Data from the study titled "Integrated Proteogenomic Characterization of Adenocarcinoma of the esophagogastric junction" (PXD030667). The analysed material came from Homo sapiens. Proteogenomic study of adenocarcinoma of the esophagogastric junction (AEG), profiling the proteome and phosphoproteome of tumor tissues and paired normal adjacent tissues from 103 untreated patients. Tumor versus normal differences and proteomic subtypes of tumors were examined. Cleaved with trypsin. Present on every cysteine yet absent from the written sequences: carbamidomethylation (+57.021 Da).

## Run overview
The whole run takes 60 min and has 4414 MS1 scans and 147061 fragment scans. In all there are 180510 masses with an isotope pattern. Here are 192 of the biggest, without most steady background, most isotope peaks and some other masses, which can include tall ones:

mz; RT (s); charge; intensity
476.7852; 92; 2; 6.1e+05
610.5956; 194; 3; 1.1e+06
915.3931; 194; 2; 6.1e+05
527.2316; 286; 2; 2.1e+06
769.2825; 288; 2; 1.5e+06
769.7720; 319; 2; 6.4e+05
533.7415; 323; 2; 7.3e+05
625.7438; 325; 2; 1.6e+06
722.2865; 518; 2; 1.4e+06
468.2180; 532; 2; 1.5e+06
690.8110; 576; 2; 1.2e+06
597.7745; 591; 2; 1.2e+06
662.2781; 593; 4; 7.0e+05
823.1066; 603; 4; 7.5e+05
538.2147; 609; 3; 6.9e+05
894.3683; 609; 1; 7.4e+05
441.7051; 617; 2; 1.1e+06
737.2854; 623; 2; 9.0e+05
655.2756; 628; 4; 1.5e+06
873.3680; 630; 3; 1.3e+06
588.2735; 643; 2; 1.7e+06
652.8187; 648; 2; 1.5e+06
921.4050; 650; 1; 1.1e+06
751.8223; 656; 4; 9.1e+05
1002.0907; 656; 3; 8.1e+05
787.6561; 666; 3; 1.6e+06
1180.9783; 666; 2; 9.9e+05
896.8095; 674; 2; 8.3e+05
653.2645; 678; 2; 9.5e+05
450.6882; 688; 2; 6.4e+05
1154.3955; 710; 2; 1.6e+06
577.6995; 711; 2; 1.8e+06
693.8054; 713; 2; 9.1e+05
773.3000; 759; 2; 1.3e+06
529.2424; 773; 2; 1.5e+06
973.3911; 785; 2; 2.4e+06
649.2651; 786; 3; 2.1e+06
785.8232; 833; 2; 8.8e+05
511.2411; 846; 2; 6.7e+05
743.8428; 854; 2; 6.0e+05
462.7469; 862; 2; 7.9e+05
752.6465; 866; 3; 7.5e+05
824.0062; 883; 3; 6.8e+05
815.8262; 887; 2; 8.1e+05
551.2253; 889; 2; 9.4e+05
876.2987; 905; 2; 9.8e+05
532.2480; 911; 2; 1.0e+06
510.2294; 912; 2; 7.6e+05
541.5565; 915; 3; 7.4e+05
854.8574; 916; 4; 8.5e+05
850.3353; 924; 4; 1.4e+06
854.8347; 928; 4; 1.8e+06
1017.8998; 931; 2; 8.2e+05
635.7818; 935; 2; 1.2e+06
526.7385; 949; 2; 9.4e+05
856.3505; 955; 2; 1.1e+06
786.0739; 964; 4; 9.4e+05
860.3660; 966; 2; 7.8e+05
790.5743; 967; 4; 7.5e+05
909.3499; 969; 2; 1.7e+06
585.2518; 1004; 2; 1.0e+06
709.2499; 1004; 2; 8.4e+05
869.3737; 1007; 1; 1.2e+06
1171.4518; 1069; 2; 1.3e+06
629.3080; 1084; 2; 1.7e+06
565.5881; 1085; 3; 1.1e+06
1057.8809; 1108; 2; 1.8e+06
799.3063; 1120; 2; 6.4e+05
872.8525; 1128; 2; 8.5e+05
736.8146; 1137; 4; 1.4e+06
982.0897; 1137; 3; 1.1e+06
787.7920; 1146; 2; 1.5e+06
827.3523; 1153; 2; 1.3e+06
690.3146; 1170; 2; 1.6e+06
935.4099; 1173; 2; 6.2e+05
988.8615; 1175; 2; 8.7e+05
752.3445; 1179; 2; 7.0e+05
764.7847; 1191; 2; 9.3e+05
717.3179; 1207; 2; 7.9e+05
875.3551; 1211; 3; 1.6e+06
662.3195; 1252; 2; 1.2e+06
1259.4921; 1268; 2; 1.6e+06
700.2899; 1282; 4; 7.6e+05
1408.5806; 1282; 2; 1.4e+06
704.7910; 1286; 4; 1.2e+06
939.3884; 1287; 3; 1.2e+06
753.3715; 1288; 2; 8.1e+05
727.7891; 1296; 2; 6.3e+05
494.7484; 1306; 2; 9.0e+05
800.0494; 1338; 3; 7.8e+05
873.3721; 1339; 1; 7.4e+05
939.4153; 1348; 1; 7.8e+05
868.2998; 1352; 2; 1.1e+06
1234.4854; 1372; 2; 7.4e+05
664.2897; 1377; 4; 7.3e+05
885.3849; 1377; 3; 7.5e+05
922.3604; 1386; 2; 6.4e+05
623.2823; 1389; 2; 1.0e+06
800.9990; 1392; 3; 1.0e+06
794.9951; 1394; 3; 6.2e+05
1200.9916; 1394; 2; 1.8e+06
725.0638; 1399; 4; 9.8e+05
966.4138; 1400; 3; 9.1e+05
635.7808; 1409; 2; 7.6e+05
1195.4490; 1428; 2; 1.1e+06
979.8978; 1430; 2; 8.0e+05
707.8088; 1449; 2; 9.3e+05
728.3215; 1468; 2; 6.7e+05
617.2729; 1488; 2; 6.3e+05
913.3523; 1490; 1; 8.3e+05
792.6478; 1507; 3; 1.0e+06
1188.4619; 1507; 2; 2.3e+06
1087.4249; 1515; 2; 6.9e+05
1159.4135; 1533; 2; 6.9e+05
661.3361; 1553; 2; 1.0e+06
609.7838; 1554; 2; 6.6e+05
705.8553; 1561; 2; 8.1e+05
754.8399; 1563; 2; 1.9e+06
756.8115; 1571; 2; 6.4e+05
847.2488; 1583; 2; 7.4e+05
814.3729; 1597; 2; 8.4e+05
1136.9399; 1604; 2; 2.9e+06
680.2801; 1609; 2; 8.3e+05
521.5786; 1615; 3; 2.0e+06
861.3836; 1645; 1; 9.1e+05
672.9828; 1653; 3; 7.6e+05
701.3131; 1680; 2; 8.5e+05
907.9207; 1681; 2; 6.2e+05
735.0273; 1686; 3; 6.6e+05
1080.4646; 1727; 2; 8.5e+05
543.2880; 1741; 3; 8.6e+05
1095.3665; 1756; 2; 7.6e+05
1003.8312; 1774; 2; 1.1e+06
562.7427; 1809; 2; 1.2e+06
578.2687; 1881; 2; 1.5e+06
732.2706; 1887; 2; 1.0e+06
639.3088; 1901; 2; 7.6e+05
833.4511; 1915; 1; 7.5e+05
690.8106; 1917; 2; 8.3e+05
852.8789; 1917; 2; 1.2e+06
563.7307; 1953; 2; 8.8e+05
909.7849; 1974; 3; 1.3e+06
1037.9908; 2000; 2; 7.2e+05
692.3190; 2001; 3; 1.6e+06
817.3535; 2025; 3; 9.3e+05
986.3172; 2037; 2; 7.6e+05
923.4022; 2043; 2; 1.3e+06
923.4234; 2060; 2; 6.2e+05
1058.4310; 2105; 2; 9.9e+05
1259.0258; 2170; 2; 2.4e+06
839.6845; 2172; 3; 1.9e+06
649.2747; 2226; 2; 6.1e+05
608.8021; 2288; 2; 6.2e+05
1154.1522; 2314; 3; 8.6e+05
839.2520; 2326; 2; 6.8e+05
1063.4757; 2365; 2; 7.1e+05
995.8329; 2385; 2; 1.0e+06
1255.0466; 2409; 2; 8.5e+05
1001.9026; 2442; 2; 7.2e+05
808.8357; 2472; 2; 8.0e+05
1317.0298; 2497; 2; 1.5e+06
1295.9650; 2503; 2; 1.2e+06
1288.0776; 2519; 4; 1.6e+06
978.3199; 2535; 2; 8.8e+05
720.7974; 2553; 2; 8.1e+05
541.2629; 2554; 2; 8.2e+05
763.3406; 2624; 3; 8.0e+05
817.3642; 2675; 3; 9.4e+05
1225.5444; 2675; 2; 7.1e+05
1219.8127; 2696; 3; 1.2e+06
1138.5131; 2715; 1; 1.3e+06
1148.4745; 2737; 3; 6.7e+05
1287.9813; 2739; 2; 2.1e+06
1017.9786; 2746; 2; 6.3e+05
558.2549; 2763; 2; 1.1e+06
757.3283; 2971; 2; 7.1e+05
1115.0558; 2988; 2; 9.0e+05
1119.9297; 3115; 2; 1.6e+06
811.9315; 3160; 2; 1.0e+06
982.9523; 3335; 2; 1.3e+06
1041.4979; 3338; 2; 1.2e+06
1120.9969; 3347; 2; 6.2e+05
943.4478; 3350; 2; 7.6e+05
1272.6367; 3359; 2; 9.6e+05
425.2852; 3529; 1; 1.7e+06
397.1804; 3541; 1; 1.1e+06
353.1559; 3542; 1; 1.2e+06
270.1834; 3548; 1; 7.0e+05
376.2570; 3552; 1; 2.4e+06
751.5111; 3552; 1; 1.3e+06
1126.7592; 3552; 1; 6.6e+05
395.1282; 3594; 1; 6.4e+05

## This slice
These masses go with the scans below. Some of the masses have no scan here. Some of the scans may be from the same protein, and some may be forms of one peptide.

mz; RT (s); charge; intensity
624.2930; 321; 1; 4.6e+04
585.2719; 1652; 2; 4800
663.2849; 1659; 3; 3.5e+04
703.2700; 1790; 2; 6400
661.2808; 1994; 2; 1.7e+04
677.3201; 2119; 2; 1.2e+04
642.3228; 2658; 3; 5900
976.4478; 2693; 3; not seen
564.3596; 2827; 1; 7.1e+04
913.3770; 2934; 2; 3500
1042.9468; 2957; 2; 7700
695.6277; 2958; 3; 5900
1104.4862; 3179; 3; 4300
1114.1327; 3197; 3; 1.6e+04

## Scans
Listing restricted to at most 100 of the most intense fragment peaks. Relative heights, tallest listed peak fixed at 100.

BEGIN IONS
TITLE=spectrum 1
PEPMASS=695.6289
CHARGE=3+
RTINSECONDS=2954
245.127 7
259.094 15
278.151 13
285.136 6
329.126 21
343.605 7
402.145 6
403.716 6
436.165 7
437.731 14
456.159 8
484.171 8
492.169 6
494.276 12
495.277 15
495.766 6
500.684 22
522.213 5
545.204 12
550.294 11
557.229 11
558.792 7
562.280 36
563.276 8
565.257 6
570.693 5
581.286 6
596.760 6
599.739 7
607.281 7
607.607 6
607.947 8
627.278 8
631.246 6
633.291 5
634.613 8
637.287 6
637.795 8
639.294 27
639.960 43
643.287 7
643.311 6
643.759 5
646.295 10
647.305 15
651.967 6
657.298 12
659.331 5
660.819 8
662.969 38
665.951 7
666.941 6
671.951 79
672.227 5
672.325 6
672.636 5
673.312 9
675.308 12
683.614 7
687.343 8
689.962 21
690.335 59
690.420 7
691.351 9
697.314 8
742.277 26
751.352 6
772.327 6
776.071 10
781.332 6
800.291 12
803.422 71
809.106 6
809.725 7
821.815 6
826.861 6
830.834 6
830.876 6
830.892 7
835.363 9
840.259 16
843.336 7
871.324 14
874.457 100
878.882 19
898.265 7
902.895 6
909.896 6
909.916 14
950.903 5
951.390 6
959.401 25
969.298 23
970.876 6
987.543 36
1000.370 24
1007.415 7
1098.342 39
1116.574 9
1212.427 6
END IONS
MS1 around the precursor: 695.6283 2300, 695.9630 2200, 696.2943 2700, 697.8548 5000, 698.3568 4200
Best candidate: APCSES(+79.97)QEELALQHFMK
Probability: 95%
Protein: TNF receptor-associated factor 1 (TRAF1, Q13077)
What each peak is: 874.457: y7; 671.951: y16+++; 803.422: y6; 690.335: y5; 1098.342: b9; 662.969: prec-H3PO4+++; 987.543: y8; 562.280: y4; 742.277: b7-H3PO4; 1000.370: b9-H3PO4; 969.298: b8; 329.126: b3; 689.962: prec-NH3+++; 878.882: y14++; 840.259: b7; 259.094: internal-EE; 437.731: y7++; 871.324: b8-H3PO4; 909.916: y15-H3PO4++; 278.151: y2; 545.204: b5; 494.276: y8++; 673.312: y5-NH3; 835.363: y13++; 1116.574: y9; 687.343: y11++; 1007.415: y16++; 558.792: y9++; 826.861: y13-NH3++; 285.136: internal-HF; 830.834: b14++

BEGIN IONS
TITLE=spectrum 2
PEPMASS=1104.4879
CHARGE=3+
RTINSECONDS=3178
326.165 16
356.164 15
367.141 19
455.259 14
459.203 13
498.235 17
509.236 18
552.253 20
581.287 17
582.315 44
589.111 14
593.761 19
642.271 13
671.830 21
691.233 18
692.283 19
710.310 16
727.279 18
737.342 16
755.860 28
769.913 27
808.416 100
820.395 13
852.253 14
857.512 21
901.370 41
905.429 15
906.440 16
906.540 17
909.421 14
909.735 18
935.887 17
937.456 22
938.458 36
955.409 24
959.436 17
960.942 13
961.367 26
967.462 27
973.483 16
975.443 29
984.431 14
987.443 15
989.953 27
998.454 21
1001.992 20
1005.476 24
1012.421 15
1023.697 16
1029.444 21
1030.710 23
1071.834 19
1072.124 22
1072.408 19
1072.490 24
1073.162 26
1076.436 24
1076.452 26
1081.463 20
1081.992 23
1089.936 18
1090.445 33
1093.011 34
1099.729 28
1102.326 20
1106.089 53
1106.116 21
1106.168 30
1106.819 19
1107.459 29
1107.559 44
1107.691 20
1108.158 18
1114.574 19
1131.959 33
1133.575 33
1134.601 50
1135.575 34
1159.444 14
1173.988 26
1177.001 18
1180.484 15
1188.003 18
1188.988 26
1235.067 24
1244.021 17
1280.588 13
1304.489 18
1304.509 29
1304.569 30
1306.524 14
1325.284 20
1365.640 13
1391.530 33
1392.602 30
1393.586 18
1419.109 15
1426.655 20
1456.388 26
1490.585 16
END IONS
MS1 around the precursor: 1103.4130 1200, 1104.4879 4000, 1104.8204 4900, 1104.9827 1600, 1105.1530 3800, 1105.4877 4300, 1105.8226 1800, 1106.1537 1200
Best candidate: SEELSNEGDSQQSPGQQS(+79.97)PLPVEPEQGPAPL
Probability: 85%
Protein: Mitogen-activated protein kinase kinase kinase 6 (MAP3K6, O95382)
What each peak is: 808.416: y8; 582.315: y6; 1133.575: y11; 1391.530: b13; 1304.509: b12; 961.367: b9; 937.456: y9; 1071.834: prec-H3PO4+++; 1159.444: b11-NH3; 459.203: b4; 642.271: b6-H2O

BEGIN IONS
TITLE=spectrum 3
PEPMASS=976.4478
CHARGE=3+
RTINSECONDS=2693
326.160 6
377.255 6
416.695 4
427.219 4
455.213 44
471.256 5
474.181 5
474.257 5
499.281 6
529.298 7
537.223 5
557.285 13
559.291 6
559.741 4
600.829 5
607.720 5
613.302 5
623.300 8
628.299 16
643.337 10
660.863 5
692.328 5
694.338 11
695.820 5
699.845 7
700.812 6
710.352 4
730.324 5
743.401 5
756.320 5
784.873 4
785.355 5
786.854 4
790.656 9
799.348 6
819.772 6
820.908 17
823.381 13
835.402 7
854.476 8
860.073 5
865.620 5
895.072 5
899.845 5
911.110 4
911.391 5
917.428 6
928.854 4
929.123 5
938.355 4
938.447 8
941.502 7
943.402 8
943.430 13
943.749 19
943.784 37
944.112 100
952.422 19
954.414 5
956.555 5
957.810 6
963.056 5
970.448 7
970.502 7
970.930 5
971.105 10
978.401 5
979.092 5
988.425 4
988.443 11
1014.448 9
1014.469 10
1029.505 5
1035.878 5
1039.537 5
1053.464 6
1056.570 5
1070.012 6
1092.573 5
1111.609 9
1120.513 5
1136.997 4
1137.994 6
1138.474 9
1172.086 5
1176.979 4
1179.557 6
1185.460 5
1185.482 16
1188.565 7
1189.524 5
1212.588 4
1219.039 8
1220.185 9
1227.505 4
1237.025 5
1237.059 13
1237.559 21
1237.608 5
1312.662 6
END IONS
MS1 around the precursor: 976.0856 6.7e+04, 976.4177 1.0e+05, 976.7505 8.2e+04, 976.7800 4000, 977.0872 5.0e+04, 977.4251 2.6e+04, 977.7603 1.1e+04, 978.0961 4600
Best candidate: VPEEPAAEEPAS(+79.97)PEESSGLSLLHQESK
Probability: 98%
Protein: Mitogen-activated protein kinase kinase kinase 6 (MAP3K6, O95382)
What each peak is: 944.112: prec-H3PO4+++ iso1; 455.213: b4; 943.784: prec-H3PO4+++; 1237.559: y23++ iso1; 952.422: b9; 820.908: y15++; 628.299: y5; 823.381: b8; 1237.059: y23++; 988.443: y18++; 694.338: b7; 643.337: y12++; 1111.609: y10; 854.476: y7; 1219.039: b23++; 623.300: b6; 970.448: prec-H2O+++; 941.502: y8; 471.256: y8++; 1120.513: b11; 1189.524: b12-H3PO4; 427.219: a4

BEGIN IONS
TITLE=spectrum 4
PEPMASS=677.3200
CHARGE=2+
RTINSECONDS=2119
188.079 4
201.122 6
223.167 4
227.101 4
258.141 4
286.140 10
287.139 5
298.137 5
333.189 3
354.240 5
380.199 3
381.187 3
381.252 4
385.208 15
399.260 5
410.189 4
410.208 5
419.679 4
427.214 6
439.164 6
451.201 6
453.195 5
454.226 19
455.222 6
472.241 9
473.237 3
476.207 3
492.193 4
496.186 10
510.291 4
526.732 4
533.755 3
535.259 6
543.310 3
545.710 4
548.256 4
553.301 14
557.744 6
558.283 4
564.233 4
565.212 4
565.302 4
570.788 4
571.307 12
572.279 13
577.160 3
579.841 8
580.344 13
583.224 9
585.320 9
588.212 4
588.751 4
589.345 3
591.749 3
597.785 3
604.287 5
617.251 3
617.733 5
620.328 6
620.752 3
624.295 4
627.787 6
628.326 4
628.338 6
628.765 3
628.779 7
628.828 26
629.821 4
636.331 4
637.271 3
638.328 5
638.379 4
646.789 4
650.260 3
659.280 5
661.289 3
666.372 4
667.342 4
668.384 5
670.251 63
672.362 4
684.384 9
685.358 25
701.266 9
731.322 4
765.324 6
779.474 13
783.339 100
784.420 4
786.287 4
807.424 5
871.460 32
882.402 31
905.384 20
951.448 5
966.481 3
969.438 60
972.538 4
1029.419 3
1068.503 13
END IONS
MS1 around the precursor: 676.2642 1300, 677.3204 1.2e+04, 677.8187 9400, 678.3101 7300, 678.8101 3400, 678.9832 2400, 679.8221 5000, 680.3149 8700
Best candidate: ISAEAVGVDIS(+79.97)GR
Probability: 50%
Protein: Centrosomal protein of 44 kDa (CEP44, Q9C0F1), if the peptide is right
What each peak is: 783.339: y7; 882.402: y8; 685.358: y7-H3PO4; 454.226: b5-H2O; 385.208: internal-GVDI; 553.301: b6-H2O; 571.307: b6; 472.241: b5; 201.122: b2; 628.338: prec-H3PO4++; 765.324: y7-H2O; 628.326: b7; 784.420: y8-H3PO4; 543.310: a6

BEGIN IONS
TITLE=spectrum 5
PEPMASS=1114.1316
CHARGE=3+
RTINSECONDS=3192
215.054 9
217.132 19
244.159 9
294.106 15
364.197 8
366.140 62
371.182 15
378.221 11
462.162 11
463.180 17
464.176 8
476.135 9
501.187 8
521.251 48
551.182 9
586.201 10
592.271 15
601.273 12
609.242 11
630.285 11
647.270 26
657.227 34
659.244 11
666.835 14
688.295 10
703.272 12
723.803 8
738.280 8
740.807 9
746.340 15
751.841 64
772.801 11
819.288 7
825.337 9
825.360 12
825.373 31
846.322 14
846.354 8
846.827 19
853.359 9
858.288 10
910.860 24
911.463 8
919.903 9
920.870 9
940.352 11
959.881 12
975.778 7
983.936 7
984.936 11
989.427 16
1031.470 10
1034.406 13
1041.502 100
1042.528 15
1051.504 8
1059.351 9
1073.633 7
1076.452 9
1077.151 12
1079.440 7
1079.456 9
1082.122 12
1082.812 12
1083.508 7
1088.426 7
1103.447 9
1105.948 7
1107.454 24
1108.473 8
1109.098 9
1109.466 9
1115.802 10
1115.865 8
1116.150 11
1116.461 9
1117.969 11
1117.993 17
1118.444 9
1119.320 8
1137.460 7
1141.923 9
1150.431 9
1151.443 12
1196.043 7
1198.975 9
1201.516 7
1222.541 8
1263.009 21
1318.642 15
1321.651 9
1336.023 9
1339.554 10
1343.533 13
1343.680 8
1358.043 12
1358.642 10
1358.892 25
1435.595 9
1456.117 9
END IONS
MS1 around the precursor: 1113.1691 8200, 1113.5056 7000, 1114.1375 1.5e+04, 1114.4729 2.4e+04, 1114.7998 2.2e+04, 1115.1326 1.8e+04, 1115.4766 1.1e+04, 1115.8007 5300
Best candidate: (+42.01)-ASSSGSS(+79.97)PRPAPDENEFPFGCPPTVCQDPK
Probability: 25%
Competing matches: (+42.01)-ASSS(+79.97)GSSPRPAPDENEFPFGCPPTVCQDPK (20%); (+42.01)-ASSSGS(+79.97)SPRPAPDENEFPFGCPPTVCQDPK (15%); (+42.01)-ASS(+79.97)SGSSPRPAPDENEFPFGCPPTVCQDPK (15%)
Protein: TNF receptor-associated factor 1 (TRAF1, Q13077), if the peptide is right
What each peak is for the first candidate: 1041.502: y9; 751.841: y13++; 521.251: y9++; 825.373: y14++; 647.270: y5; 910.860: b17-H2O++; 1107.454: b11; 846.827: b16++ iso1; 592.271: y10-H2O++; 746.340: y6; 846.322: b16++; 601.273: y10++; 959.881: b18-NH3++; 772.801: b15-H2O++; 1076.452: y29+++; 1150.431: b21++; 1198.975: b22++; 1141.923: b21-NH3++; 501.187: b6-H2O; 1108.473: prec-NH3+++; 1201.516: y10; 1079.440: a11

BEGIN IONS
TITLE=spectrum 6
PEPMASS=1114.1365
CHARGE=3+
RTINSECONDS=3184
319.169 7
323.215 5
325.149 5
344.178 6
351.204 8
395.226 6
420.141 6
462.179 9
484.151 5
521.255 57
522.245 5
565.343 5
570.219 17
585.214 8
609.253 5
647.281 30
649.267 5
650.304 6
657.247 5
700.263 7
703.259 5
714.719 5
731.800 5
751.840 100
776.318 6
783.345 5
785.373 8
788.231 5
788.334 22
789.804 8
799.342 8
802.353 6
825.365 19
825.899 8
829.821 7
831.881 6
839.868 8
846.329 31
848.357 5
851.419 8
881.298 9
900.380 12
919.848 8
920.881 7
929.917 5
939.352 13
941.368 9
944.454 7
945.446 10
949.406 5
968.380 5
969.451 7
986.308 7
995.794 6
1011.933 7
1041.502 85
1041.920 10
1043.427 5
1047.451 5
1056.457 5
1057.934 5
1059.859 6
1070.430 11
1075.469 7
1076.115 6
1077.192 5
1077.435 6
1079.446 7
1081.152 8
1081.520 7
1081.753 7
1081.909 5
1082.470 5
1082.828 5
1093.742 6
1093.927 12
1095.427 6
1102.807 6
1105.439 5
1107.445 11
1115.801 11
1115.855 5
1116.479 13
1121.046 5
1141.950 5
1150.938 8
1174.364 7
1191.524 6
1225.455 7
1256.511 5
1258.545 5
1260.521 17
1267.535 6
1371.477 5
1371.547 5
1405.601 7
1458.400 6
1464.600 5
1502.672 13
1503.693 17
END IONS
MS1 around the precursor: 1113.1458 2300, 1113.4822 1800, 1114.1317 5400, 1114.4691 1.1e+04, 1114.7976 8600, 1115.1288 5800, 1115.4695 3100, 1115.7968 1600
Best candidate: (+42.01)-ASSSGSS(+79.97)PRPAPDENEFPFGCPPTVCQDPK
Probability: 50%
Competing matches: (+42.01)-ASSSGS(+79.97)SPRPAPDENEFPFGCPPTVCQDPK (15%); (+42.01)-ASSS(+79.97)GSSPRPAPDENEFPFGCPPTVCQDPK (10%); (+42.01)-ASS(+79.97)SGSSPRPAPDENEFPFGCPPTVCQDPK (10%)
Protein: TNF receptor-associated factor 1 (TRAF1, Q13077), if the peptide is right
What each peak is for the first candidate: 751.840: y13++; 1041.502: y9; 521.255: y9++; 846.329: b16++; 647.281: y5; 825.365: y14++; 1502.672: y13; 939.352: b9; 1107.445: b11; 1070.430: b20++; 1041.920: b19++; 462.179: internal-PFGC; 585.214: internal-PDENE; 919.848: b17++; 1405.601: y12; 944.454: y8; 1079.446: a11; 395.226: internal-PPTV; 1141.950: b21-NH3++; 968.380: b18++; 1258.545: y11

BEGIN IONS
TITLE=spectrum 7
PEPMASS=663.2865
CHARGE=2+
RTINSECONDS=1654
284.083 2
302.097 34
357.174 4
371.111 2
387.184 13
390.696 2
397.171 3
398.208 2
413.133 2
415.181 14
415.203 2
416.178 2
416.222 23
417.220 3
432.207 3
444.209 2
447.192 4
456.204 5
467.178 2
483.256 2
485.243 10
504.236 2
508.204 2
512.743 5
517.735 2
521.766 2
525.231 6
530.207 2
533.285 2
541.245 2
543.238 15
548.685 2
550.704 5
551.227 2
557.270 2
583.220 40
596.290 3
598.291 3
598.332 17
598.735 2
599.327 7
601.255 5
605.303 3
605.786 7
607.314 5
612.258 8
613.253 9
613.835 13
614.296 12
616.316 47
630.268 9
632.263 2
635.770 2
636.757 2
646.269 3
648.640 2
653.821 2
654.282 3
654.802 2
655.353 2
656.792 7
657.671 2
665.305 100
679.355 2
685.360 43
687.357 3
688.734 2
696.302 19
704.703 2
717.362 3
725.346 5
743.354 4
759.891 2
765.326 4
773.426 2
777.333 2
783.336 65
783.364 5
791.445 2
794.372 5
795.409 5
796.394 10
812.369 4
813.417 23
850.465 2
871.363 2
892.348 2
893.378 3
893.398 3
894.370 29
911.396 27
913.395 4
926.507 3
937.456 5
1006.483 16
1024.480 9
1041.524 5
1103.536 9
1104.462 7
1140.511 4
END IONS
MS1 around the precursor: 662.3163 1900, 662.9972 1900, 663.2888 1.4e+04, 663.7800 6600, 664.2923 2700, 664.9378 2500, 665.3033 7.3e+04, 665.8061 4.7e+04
Best candidate: GEDLQSIS(+79.97)PGSR
Probability: 98%
Protein: TNF receptor-associated factor 1 (TRAF1, Q13077)
What each peak is: 783.336: y7; 685.360: y7-H3PO4; 583.220: y5; 302.097: b3; 894.370: y8-NH3; 911.396: y8; 813.417: y8-H3PO4; 416.222: y4; 696.302: y6; 598.332: y6-H3PO4; 543.238: b5; 415.181: b4; 387.184: a4; 614.296: prec-H3PO4++; 485.243: y5-H3PO4; 1024.480: y9; 630.268: b6; 612.258: b6-H2O; 525.231: b5-H2O; 512.743: y9++; 456.204: y8++; 1041.524: y10-H3PO4; 725.346: b7-H2O; 765.326: y7-H2O; 743.354: b7; 812.369: b8-H3PO4; 447.192: y8-H2O++; 357.174: internal-DLQ; 654.282: prec-H2O++; 893.378: y8-H2O; 397.171: b4-H2O; 926.507: y9-H3PO4; 398.208: y4-H2O; 892.348: b8-H2O; 284.083: b3-H2O; 444.209: internal-DLQS

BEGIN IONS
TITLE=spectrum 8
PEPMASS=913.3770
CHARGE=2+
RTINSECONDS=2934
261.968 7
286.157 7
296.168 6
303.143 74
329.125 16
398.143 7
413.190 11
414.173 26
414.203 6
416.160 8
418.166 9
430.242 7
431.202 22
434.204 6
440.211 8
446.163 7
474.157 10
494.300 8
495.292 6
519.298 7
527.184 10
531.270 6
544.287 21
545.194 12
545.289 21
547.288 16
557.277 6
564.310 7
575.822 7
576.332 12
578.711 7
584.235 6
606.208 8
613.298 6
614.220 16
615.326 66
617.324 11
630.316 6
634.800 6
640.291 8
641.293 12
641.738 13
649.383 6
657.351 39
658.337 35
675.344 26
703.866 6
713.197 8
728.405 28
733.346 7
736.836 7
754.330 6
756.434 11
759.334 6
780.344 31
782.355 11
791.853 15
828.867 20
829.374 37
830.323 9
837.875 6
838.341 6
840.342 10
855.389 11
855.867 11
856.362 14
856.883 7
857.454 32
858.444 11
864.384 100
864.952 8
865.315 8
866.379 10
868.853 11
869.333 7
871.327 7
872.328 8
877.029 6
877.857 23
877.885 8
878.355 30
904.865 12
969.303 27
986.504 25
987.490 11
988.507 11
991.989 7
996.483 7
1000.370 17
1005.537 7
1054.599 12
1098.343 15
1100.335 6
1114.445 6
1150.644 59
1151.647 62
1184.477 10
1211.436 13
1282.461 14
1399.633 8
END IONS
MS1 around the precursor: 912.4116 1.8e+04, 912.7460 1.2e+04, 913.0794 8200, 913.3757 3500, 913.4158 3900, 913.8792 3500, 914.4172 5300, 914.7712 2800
Against scan 1, the neutral mass is about 259.13 Da lighter. Recurring here: that scan's b3, b5, b8 and b9. Shifted by that mass: scan 1's y5 to 431.202 (y3 here), y6 to 544.287 (y4 here), y7 to 615.326 (y5 here), y8 to 728.405 (y6 here), y9 to 857.454 (y7 here).
Best candidate: APCSES(+79.97)QEELALQHF
Probability: 95%
Protein: TNF receptor-associated factor 1 (TRAF1, Q13077)
What each peak is: 864.384: prec-H3PO4++; 303.143: y2; 615.326: y5; 829.374: y14-H3PO4++ iso1; 857.454: y7; 780.344: y13-H3PO4++; 878.355: y14++ iso1; 728.405: y6; 969.303: b8; 414.173: y3-NH3; 986.504: y8; 877.857: y14++; 431.202: y3; 544.287: y4; 828.867: y14-H3PO4++; 1000.370: b9-H3PO4; 614.220: b6-H3PO4; 329.125: b3; 1098.343: b9; 1282.461: b11; 1211.436: b10; 545.194: b5; 904.865: prec-NH3++; 413.190: y3-H2O; 868.853: y14-H2O++; 527.184: b5-H2O; 1184.477: b11-H3PO4; 416.160: b4; 1399.633: y12-H3PO4; 398.143: b4-H2O; 871.327: b8-H3PO4; 869.333: y14-NH3++

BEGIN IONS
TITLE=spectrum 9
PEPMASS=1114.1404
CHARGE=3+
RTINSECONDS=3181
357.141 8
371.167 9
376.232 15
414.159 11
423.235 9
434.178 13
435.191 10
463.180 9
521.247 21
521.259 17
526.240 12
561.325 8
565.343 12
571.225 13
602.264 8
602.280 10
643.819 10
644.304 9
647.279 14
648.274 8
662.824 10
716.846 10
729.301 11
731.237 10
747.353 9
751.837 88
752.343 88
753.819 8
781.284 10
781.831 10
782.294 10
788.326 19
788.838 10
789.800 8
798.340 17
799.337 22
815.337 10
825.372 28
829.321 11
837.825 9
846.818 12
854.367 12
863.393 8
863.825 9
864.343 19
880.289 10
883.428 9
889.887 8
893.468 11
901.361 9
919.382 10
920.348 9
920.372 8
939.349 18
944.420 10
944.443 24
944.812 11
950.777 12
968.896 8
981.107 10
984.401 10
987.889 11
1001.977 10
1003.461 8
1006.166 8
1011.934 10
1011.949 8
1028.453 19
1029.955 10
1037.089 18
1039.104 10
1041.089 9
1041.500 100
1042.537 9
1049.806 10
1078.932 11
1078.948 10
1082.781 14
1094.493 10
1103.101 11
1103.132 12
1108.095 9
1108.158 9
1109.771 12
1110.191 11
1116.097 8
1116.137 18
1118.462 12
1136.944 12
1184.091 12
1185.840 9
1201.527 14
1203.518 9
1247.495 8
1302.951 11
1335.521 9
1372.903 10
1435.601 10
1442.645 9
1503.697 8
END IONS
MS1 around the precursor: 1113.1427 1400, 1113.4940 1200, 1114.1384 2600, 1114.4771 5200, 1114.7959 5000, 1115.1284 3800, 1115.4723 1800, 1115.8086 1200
Best candidate: (+42.01)-ASSSGSS(+79.97)PRPAPDENEFPFGCPPTVCQDPK
Probability: 40%
Competing matches: (+42.01)-ASSS(+79.97)GSSPRPAPDENEFPFGCPPTVCQDPK (15%); (+42.01)-ASS(+79.97)SGSSPRPAPDENEFPFGCPPTVCQDPK (15%); (+42.01)-AS(+79.97)SSGSSPRPAPDENEFPFGCPPTVCQDPK (15%)
Protein: TNF receptor-associated factor 1 (TRAF1, Q13077), if the peptide is right
What each peak is for the first candidate: 1041.500: y9; 752.343: y13++ iso1; 751.837: y13++; 825.372: y14++; 944.443: y8; 521.247: y9++; 939.349: b9; 1201.527: y10; 647.279: y5; 414.159: b5-H2O; 357.141: b4-H2O; 889.887: y15++; 1247.495: b23++

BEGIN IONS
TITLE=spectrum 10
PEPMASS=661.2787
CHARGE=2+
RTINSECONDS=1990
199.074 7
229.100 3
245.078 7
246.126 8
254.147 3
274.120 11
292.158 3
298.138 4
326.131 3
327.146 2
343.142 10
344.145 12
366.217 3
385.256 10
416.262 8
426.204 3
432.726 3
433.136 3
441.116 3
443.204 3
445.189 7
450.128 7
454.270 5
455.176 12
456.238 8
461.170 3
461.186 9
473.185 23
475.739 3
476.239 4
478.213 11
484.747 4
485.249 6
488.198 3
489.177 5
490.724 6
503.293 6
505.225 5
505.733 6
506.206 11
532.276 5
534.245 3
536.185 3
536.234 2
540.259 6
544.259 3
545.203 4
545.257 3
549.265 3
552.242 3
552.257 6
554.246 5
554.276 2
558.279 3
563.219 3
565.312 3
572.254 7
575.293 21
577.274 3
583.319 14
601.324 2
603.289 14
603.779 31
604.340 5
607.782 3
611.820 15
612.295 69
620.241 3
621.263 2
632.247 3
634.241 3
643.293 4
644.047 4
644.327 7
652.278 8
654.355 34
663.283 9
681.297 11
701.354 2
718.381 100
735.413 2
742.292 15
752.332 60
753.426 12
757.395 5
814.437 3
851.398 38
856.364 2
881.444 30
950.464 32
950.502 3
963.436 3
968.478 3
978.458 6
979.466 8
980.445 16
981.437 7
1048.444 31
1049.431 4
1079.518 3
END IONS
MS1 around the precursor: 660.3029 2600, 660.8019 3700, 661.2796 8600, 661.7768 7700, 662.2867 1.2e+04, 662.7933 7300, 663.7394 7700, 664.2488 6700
Best candidate: CLS(+79.97)YGGTSQLR
Probability: 99%
Protein: Mitogen-activated protein kinase kinase kinase 6 (MAP3K6, O95382)
What each peak is: 718.381: y7; 612.295: prec-H3PO4++; 950.464: y9-H3PO4; 1048.444: y9; 881.444: y8; 506.206: b4-H3PO4; 274.120: b2; 343.142: b3-H3PO4; 652.278: prec-H2O++; 416.262: y3; 246.126: a2; 644.327: y6-NH3; 503.293: y4; 532.276: y10-H3PO4++; 604.340: y5; 476.239: y9-H3PO4++ iso1; 441.116: b3; 475.739: y9-H3PO4++; 620.241: b6-H3PO4; 701.354: y7-NH3

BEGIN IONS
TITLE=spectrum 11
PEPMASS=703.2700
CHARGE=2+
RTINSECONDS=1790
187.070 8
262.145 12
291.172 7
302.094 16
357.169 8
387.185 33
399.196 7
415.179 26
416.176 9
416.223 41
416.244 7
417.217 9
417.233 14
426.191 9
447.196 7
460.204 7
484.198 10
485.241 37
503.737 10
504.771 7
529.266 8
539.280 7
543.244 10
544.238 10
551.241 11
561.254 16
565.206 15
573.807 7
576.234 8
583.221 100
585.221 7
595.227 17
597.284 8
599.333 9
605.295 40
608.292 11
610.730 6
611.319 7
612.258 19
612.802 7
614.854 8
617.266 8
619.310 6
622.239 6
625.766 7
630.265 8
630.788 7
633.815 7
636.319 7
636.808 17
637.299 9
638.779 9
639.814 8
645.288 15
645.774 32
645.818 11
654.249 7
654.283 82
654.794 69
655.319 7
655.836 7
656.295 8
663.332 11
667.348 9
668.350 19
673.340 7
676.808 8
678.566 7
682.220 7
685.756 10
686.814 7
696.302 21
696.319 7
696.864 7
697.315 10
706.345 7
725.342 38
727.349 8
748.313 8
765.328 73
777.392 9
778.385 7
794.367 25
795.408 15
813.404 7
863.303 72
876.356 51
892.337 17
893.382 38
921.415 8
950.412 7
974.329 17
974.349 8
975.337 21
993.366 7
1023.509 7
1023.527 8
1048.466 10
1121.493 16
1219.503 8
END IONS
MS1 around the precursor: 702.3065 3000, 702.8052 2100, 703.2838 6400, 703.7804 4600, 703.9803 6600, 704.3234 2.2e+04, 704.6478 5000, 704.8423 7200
Compared with scan 7, the neutral mass is about 79.97 Da heavier. Recurring here: that scan's b3, b4, b5, y4, y5 and y6. Shifted by that mass: scan 7's y7 to 863.303.
Best candidate: GEDLQS(+79.97)IS(+79.97)PGSR
Probability: 99%
Protein: TNF receptor-associated factor 1 (TRAF1, Q13077)
What each peak is: 583.221: y5; 654.283: prec-H3PO4++; 765.328: y7-H3PO4; 863.303: y7; 416.223: y4; 893.382: y8-H3PO4; 725.342: b7-H3PO4; 485.241: y5-H3PO4; 387.185: a4; 415.179: b4; 696.302: y6; 975.337: y8-NH3 iso1; 612.258: b6-H3PO4; 974.329: y8-NH3; 892.337: b8-H3PO4; 561.254: y10-H3PO4++; 302.094: b3; 1121.493: y10-H3PO4; 565.206: y5-H2O; 503.737: y9-H3PO4++; 543.244: b5; 187.070: b2; 399.196: y4-NH3; 447.196: y8-H3PO4++; 625.766: y11-H3PO4++

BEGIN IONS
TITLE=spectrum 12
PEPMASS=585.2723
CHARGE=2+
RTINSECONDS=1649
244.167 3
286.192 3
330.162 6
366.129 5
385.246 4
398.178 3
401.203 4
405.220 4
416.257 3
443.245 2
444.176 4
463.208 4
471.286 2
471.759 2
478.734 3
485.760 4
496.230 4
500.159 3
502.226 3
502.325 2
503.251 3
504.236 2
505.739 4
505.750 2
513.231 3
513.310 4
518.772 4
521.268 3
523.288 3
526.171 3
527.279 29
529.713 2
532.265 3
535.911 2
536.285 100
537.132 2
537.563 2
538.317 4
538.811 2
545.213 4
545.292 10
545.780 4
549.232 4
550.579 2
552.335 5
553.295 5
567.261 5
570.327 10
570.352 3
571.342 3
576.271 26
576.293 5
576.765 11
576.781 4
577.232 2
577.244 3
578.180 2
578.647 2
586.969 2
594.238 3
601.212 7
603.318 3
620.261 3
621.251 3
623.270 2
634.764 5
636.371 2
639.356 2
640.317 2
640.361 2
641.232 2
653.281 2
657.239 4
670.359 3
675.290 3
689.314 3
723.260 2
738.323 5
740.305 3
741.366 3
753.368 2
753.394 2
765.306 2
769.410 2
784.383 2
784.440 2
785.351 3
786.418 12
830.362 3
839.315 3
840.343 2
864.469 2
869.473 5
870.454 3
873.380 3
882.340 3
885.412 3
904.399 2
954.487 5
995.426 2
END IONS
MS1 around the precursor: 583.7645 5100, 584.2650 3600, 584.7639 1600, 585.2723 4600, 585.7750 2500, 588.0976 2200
Best candidate: ERFS(+79.97)GPQLR
Probability: 99%
Protein: Mitogen-activated protein kinase kinase kinase 6 (MAP3K6, O95382)
What each peak is: 536.285: prec-H3PO4++; 576.271: prec-H2O++; 786.418: y7-H3PO4; 570.327: y5; 657.239: b5; 513.310: y4; 405.220: a3; 882.340: b7; 416.257: y3; 471.759: y8-H3PO4++; 995.426: b8; 639.356: y6-H3PO4

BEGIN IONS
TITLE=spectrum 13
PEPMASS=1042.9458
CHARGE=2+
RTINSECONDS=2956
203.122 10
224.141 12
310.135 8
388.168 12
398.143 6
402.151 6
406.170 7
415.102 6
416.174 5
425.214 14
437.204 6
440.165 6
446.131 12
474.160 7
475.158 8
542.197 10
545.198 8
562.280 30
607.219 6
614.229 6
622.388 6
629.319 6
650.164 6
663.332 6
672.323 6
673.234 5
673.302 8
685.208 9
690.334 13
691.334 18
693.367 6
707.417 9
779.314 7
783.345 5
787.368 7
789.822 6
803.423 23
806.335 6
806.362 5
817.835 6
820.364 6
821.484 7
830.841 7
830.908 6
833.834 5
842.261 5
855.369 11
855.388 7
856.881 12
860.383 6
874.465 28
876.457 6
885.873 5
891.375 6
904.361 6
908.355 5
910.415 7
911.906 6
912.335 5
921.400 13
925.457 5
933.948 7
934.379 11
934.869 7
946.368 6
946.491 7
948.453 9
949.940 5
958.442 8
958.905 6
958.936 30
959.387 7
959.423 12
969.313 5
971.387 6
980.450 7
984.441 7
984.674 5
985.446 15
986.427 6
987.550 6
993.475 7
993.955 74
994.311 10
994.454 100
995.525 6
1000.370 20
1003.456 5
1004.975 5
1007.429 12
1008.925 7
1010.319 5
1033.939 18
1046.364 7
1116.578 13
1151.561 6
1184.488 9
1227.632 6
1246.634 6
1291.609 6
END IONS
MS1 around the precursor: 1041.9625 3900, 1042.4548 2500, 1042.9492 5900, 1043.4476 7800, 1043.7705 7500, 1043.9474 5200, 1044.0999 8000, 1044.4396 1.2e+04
Same neutral mass as scan 1, at another charge and at about the same time. The peaks in common include scan 1's b14++, y4, y5, y6, y7, y8, y9 and y16++.
Best candidate: APCSES(+79.97)QEELALQHFMK
Probability: 85%
Competing matches: APCS(+79.97)ESQEELALQHFMK (15%)
Protein: TNF receptor-associated factor 1 (TRAF1, Q13077)
What each peak is for the first candidate: 994.454: prec-H3PO4++ iso1; 993.955: prec-H3PO4++; 562.280: y4; 874.465: y7; 803.423: y6; 1000.370: b9-H3PO4; 1033.939: prec-H2O++; 425.214: y3; 690.334: y5; 1116.578: y9; 1007.429: y16++; 1184.488: b11-H3PO4; 958.442: y16-H3PO4++; 545.198: b5; 673.302: y5-NH3; 855.388: b15-H3PO4++; 830.841: b14++; 987.550: y8; 1227.632: y10-H2O; 904.361: b15++; 958.905: y15++; 614.229: b6-H3PO4; 398.143: b4-H2O; 416.174: internal-HFM; 969.313: b8

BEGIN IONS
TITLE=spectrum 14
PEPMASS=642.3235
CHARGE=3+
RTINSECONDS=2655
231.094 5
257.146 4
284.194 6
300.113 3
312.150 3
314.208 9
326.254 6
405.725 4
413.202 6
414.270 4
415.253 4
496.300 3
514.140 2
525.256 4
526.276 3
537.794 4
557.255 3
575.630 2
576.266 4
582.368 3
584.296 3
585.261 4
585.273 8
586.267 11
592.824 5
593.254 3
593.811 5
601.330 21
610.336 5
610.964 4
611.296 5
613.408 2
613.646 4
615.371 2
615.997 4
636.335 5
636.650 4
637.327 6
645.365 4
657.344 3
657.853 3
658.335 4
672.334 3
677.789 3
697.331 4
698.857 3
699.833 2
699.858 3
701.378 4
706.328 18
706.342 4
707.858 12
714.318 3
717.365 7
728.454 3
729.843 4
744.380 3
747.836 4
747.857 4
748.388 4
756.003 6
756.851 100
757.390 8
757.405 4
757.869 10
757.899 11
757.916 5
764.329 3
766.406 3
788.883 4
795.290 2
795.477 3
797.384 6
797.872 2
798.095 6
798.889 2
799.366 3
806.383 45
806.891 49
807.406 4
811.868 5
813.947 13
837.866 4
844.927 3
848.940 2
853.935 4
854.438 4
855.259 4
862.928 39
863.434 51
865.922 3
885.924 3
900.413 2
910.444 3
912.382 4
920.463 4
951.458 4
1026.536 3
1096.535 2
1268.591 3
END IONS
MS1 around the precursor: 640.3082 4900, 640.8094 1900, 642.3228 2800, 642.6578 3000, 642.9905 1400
Best candidate: SLLVTELGSSRT(+79.97)PETVR
Probability: 75%
Competing matches: SLLVTELGSS(+79.97)RTPETVR (5%); SLLVTELGS(+79.97)SRTPETVR (5%)
Protein: Inositol monophosphatase 1 (IMPA1, P29218)
What each peak is for the first candidate: 756.851: y13++; 863.434: y15++ iso1; 806.891: y14++ iso1; 806.383: y14++; 862.928: y15++; 601.330: y5; 706.328: y12++; 813.947: y15-H3PO4++; 707.858: y13-H3PO4++; 314.208: b3; 585.273: y10++; 797.384: y14-H2O++; 636.335: prec-H2O+++; 592.824: y11-H3PO4++; 854.438: y15-H2O++ iso1; 636.650: prec-NH3+++; 747.857: y13-H2O++; 576.266: y10-H2O++; 697.331: y12-H2O++; 853.935: y15-H2O++; 757.405: y14-H3PO4++; 584.296: y5-NH3; 764.329: y6-H2O; 657.344: y12-H3PO4++; 795.477: b8-H2O; 797.872: y14-NH3++

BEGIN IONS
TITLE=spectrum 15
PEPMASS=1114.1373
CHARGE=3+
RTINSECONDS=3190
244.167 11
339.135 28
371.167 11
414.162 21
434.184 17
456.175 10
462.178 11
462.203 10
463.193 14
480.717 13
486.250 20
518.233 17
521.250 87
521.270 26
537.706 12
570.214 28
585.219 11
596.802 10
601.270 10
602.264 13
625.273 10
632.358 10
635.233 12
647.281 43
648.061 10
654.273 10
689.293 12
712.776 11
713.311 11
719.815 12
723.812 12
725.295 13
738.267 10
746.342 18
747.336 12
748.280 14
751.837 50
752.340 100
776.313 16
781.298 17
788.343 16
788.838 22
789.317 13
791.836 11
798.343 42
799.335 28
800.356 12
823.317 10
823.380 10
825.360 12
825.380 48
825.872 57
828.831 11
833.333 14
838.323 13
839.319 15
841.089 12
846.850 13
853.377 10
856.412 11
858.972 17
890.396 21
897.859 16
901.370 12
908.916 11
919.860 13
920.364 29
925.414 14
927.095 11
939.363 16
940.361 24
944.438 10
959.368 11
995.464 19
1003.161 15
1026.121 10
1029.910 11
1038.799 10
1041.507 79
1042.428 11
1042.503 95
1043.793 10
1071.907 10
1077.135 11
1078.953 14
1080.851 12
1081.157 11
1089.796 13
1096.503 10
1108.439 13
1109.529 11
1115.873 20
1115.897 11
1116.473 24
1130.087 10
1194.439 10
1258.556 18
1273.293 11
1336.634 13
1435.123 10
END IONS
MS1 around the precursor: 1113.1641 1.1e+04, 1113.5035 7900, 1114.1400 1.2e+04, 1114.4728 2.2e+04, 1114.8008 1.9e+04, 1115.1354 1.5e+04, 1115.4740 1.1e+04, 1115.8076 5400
Best candidate: (+42.01)-ASSS(+79.97)GSSPRPAPDENEFPFGCPPTVCQDPK
Probability: 30%
Competing matches: (+42.01)-ASSSGSS(+79.97)PRPAPDENEFPFGCPPTVCQDPK (25%); (+42.01)-ASS(+79.97)SGSSPRPAPDENEFPFGCPPTVCQDPK (15%); (+42.01)-AS(+79.97)SSGSSPRPAPDENEFPFGCPPTVCQDPK (10%)
Protein: TNF receptor-associated factor 1 (TRAF1, Q13077), if the peptide is right
What each peak is for the first candidate: 1042.503: y9 iso1; 521.250: y9++; 1041.507: y9; 751.837: y13++; 825.380: y14++; 647.281: y5; 414.162: b5-H3PO4; 1258.556: y11; 746.342: y6; 939.363: b9; 919.860: b17++; 1108.439: prec-NH3+++; 462.178: internal-PFGC; 244.167: y2; 959.368: b18-H2O++; 456.175: internal-PDEN; 601.270: y10++; 1435.123: y26-NH3++; 944.438: y8

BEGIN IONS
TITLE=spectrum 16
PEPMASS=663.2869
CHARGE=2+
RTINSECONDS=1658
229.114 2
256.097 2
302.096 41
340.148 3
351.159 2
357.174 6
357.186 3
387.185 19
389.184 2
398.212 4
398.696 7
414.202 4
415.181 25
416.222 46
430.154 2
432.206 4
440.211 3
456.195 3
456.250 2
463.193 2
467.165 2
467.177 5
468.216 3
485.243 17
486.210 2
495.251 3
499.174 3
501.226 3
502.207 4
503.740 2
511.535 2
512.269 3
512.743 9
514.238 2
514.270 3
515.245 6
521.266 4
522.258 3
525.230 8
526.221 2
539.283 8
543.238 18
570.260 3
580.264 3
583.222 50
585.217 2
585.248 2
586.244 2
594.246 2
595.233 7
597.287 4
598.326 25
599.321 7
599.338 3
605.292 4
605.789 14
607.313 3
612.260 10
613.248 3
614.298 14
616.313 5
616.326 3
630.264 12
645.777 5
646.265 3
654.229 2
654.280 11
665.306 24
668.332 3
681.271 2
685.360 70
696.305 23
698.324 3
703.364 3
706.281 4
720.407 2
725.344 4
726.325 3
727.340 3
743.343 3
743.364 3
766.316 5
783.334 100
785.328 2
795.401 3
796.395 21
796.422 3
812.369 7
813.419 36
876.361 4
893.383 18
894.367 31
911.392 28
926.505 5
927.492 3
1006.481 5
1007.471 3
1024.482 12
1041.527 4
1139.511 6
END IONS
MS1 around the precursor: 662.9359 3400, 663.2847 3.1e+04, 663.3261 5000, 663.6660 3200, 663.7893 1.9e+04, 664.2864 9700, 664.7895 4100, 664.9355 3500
The same precursor as scan 7 and at about the same time. Recurring here: scan 7's y4, y5, y6, y7, y8, y8++, y9 and y9++.
Best candidate: GEDLQSIS(+79.97)PGSR
Probability: 99%
Protein: TNF receptor-associated factor 1 (TRAF1, Q13077)
What each peak is: 783.334: y7; 685.360: y7-H3PO4; 583.222: y5; 416.222: y4; 302.096: b3; 813.419: y8-H3PO4; 894.367: y8-NH3; 911.392: y8; 598.326: y6-H3PO4; 415.181: b4; 696.305: y6; 387.185: a4; 543.238: b5; 893.383: y8-H2O; 485.243: y5-H3PO4; 614.298: prec-H3PO4++; 630.264: b6; 1024.482: y9; 654.280: prec-H2O++; 612.260: b6-H2O; 512.743: y9++; 525.230: b5-H2O; 812.369: b8-H3PO4; 357.174: internal-DLQ; 1139.511: y10; 515.245: a5; 1006.481: y9-H2O; 926.505: y9-H3PO4; 766.316: y7-NH3; 1041.527: y10-H3PO4; 398.212: y4-H2O; 521.266: y10-H3PO4++; 725.344: b7-H2O; 456.195: y8++; 570.260: y10++; 613.248: b6-NH3; 726.325: b7-NH3; 743.364: b7; 340.148: y6-NH3++; 503.740: y9-H2O++; 526.221: b5-NH3

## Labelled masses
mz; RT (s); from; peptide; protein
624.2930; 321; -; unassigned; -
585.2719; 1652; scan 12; ERFS(+79.97)GPQLR; MAP3K6
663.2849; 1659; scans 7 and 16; GEDLQSIS(+79.97)PGSR; TRAF1
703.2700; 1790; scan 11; GEDLQS(+79.97)IS(+79.97)PGSR; TRAF1
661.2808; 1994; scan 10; CLS(+79.97)YGGTSQLR; MAP3K6
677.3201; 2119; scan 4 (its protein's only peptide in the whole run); ISAEAVGVDIS(+79.97)GR (uncertain); CEP44, if the peptide is right (rests on one peptide)
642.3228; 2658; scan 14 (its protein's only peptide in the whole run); SLLVTELGSSRT(+79.97)PETVR (site uncertain); IMPA1 (rests on one peptide)
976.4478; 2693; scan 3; VPEEPAAEEPAS(+79.97)PEESSGLSLLHQESK; MAP3K6
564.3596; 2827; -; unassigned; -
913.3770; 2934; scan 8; APCSES(+79.97)QEELALQHF; TRAF1
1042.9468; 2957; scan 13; APCSES(+79.97)QEELALQHFMK (site uncertain); TRAF1
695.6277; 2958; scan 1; APCSES(+79.97)QEELALQHFMK; TRAF1
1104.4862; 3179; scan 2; SEELSNEGDSQQSPGQQS(+79.97)PLPVEPEQGPAPL; MAP3K6
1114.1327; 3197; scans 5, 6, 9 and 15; (+42.01)-ASSSGSS(+79.97)PRPAPDENEFPFGCPPTVCQDPK (only a guess); TRAF1, if the peptide is right

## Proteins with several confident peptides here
- Scans 1, 7, 8, 11, 13 and 16: 3 peptides of TNF receptor-associated factor 1 (TRAF1, Q13077). These scans cover residues 59-70 and 167-183 of its 416 residues. Scans 5, 6, 9 and 15 may belong here too.
- Scans 2, 3, 10 and 12: 4 peptides of Mitogen-activated protein kinase kinase kinase 6 (MAP3K6, O95382). These scans cover residues 248-256, 962-999 and 1132-1162 of its 1288 residues.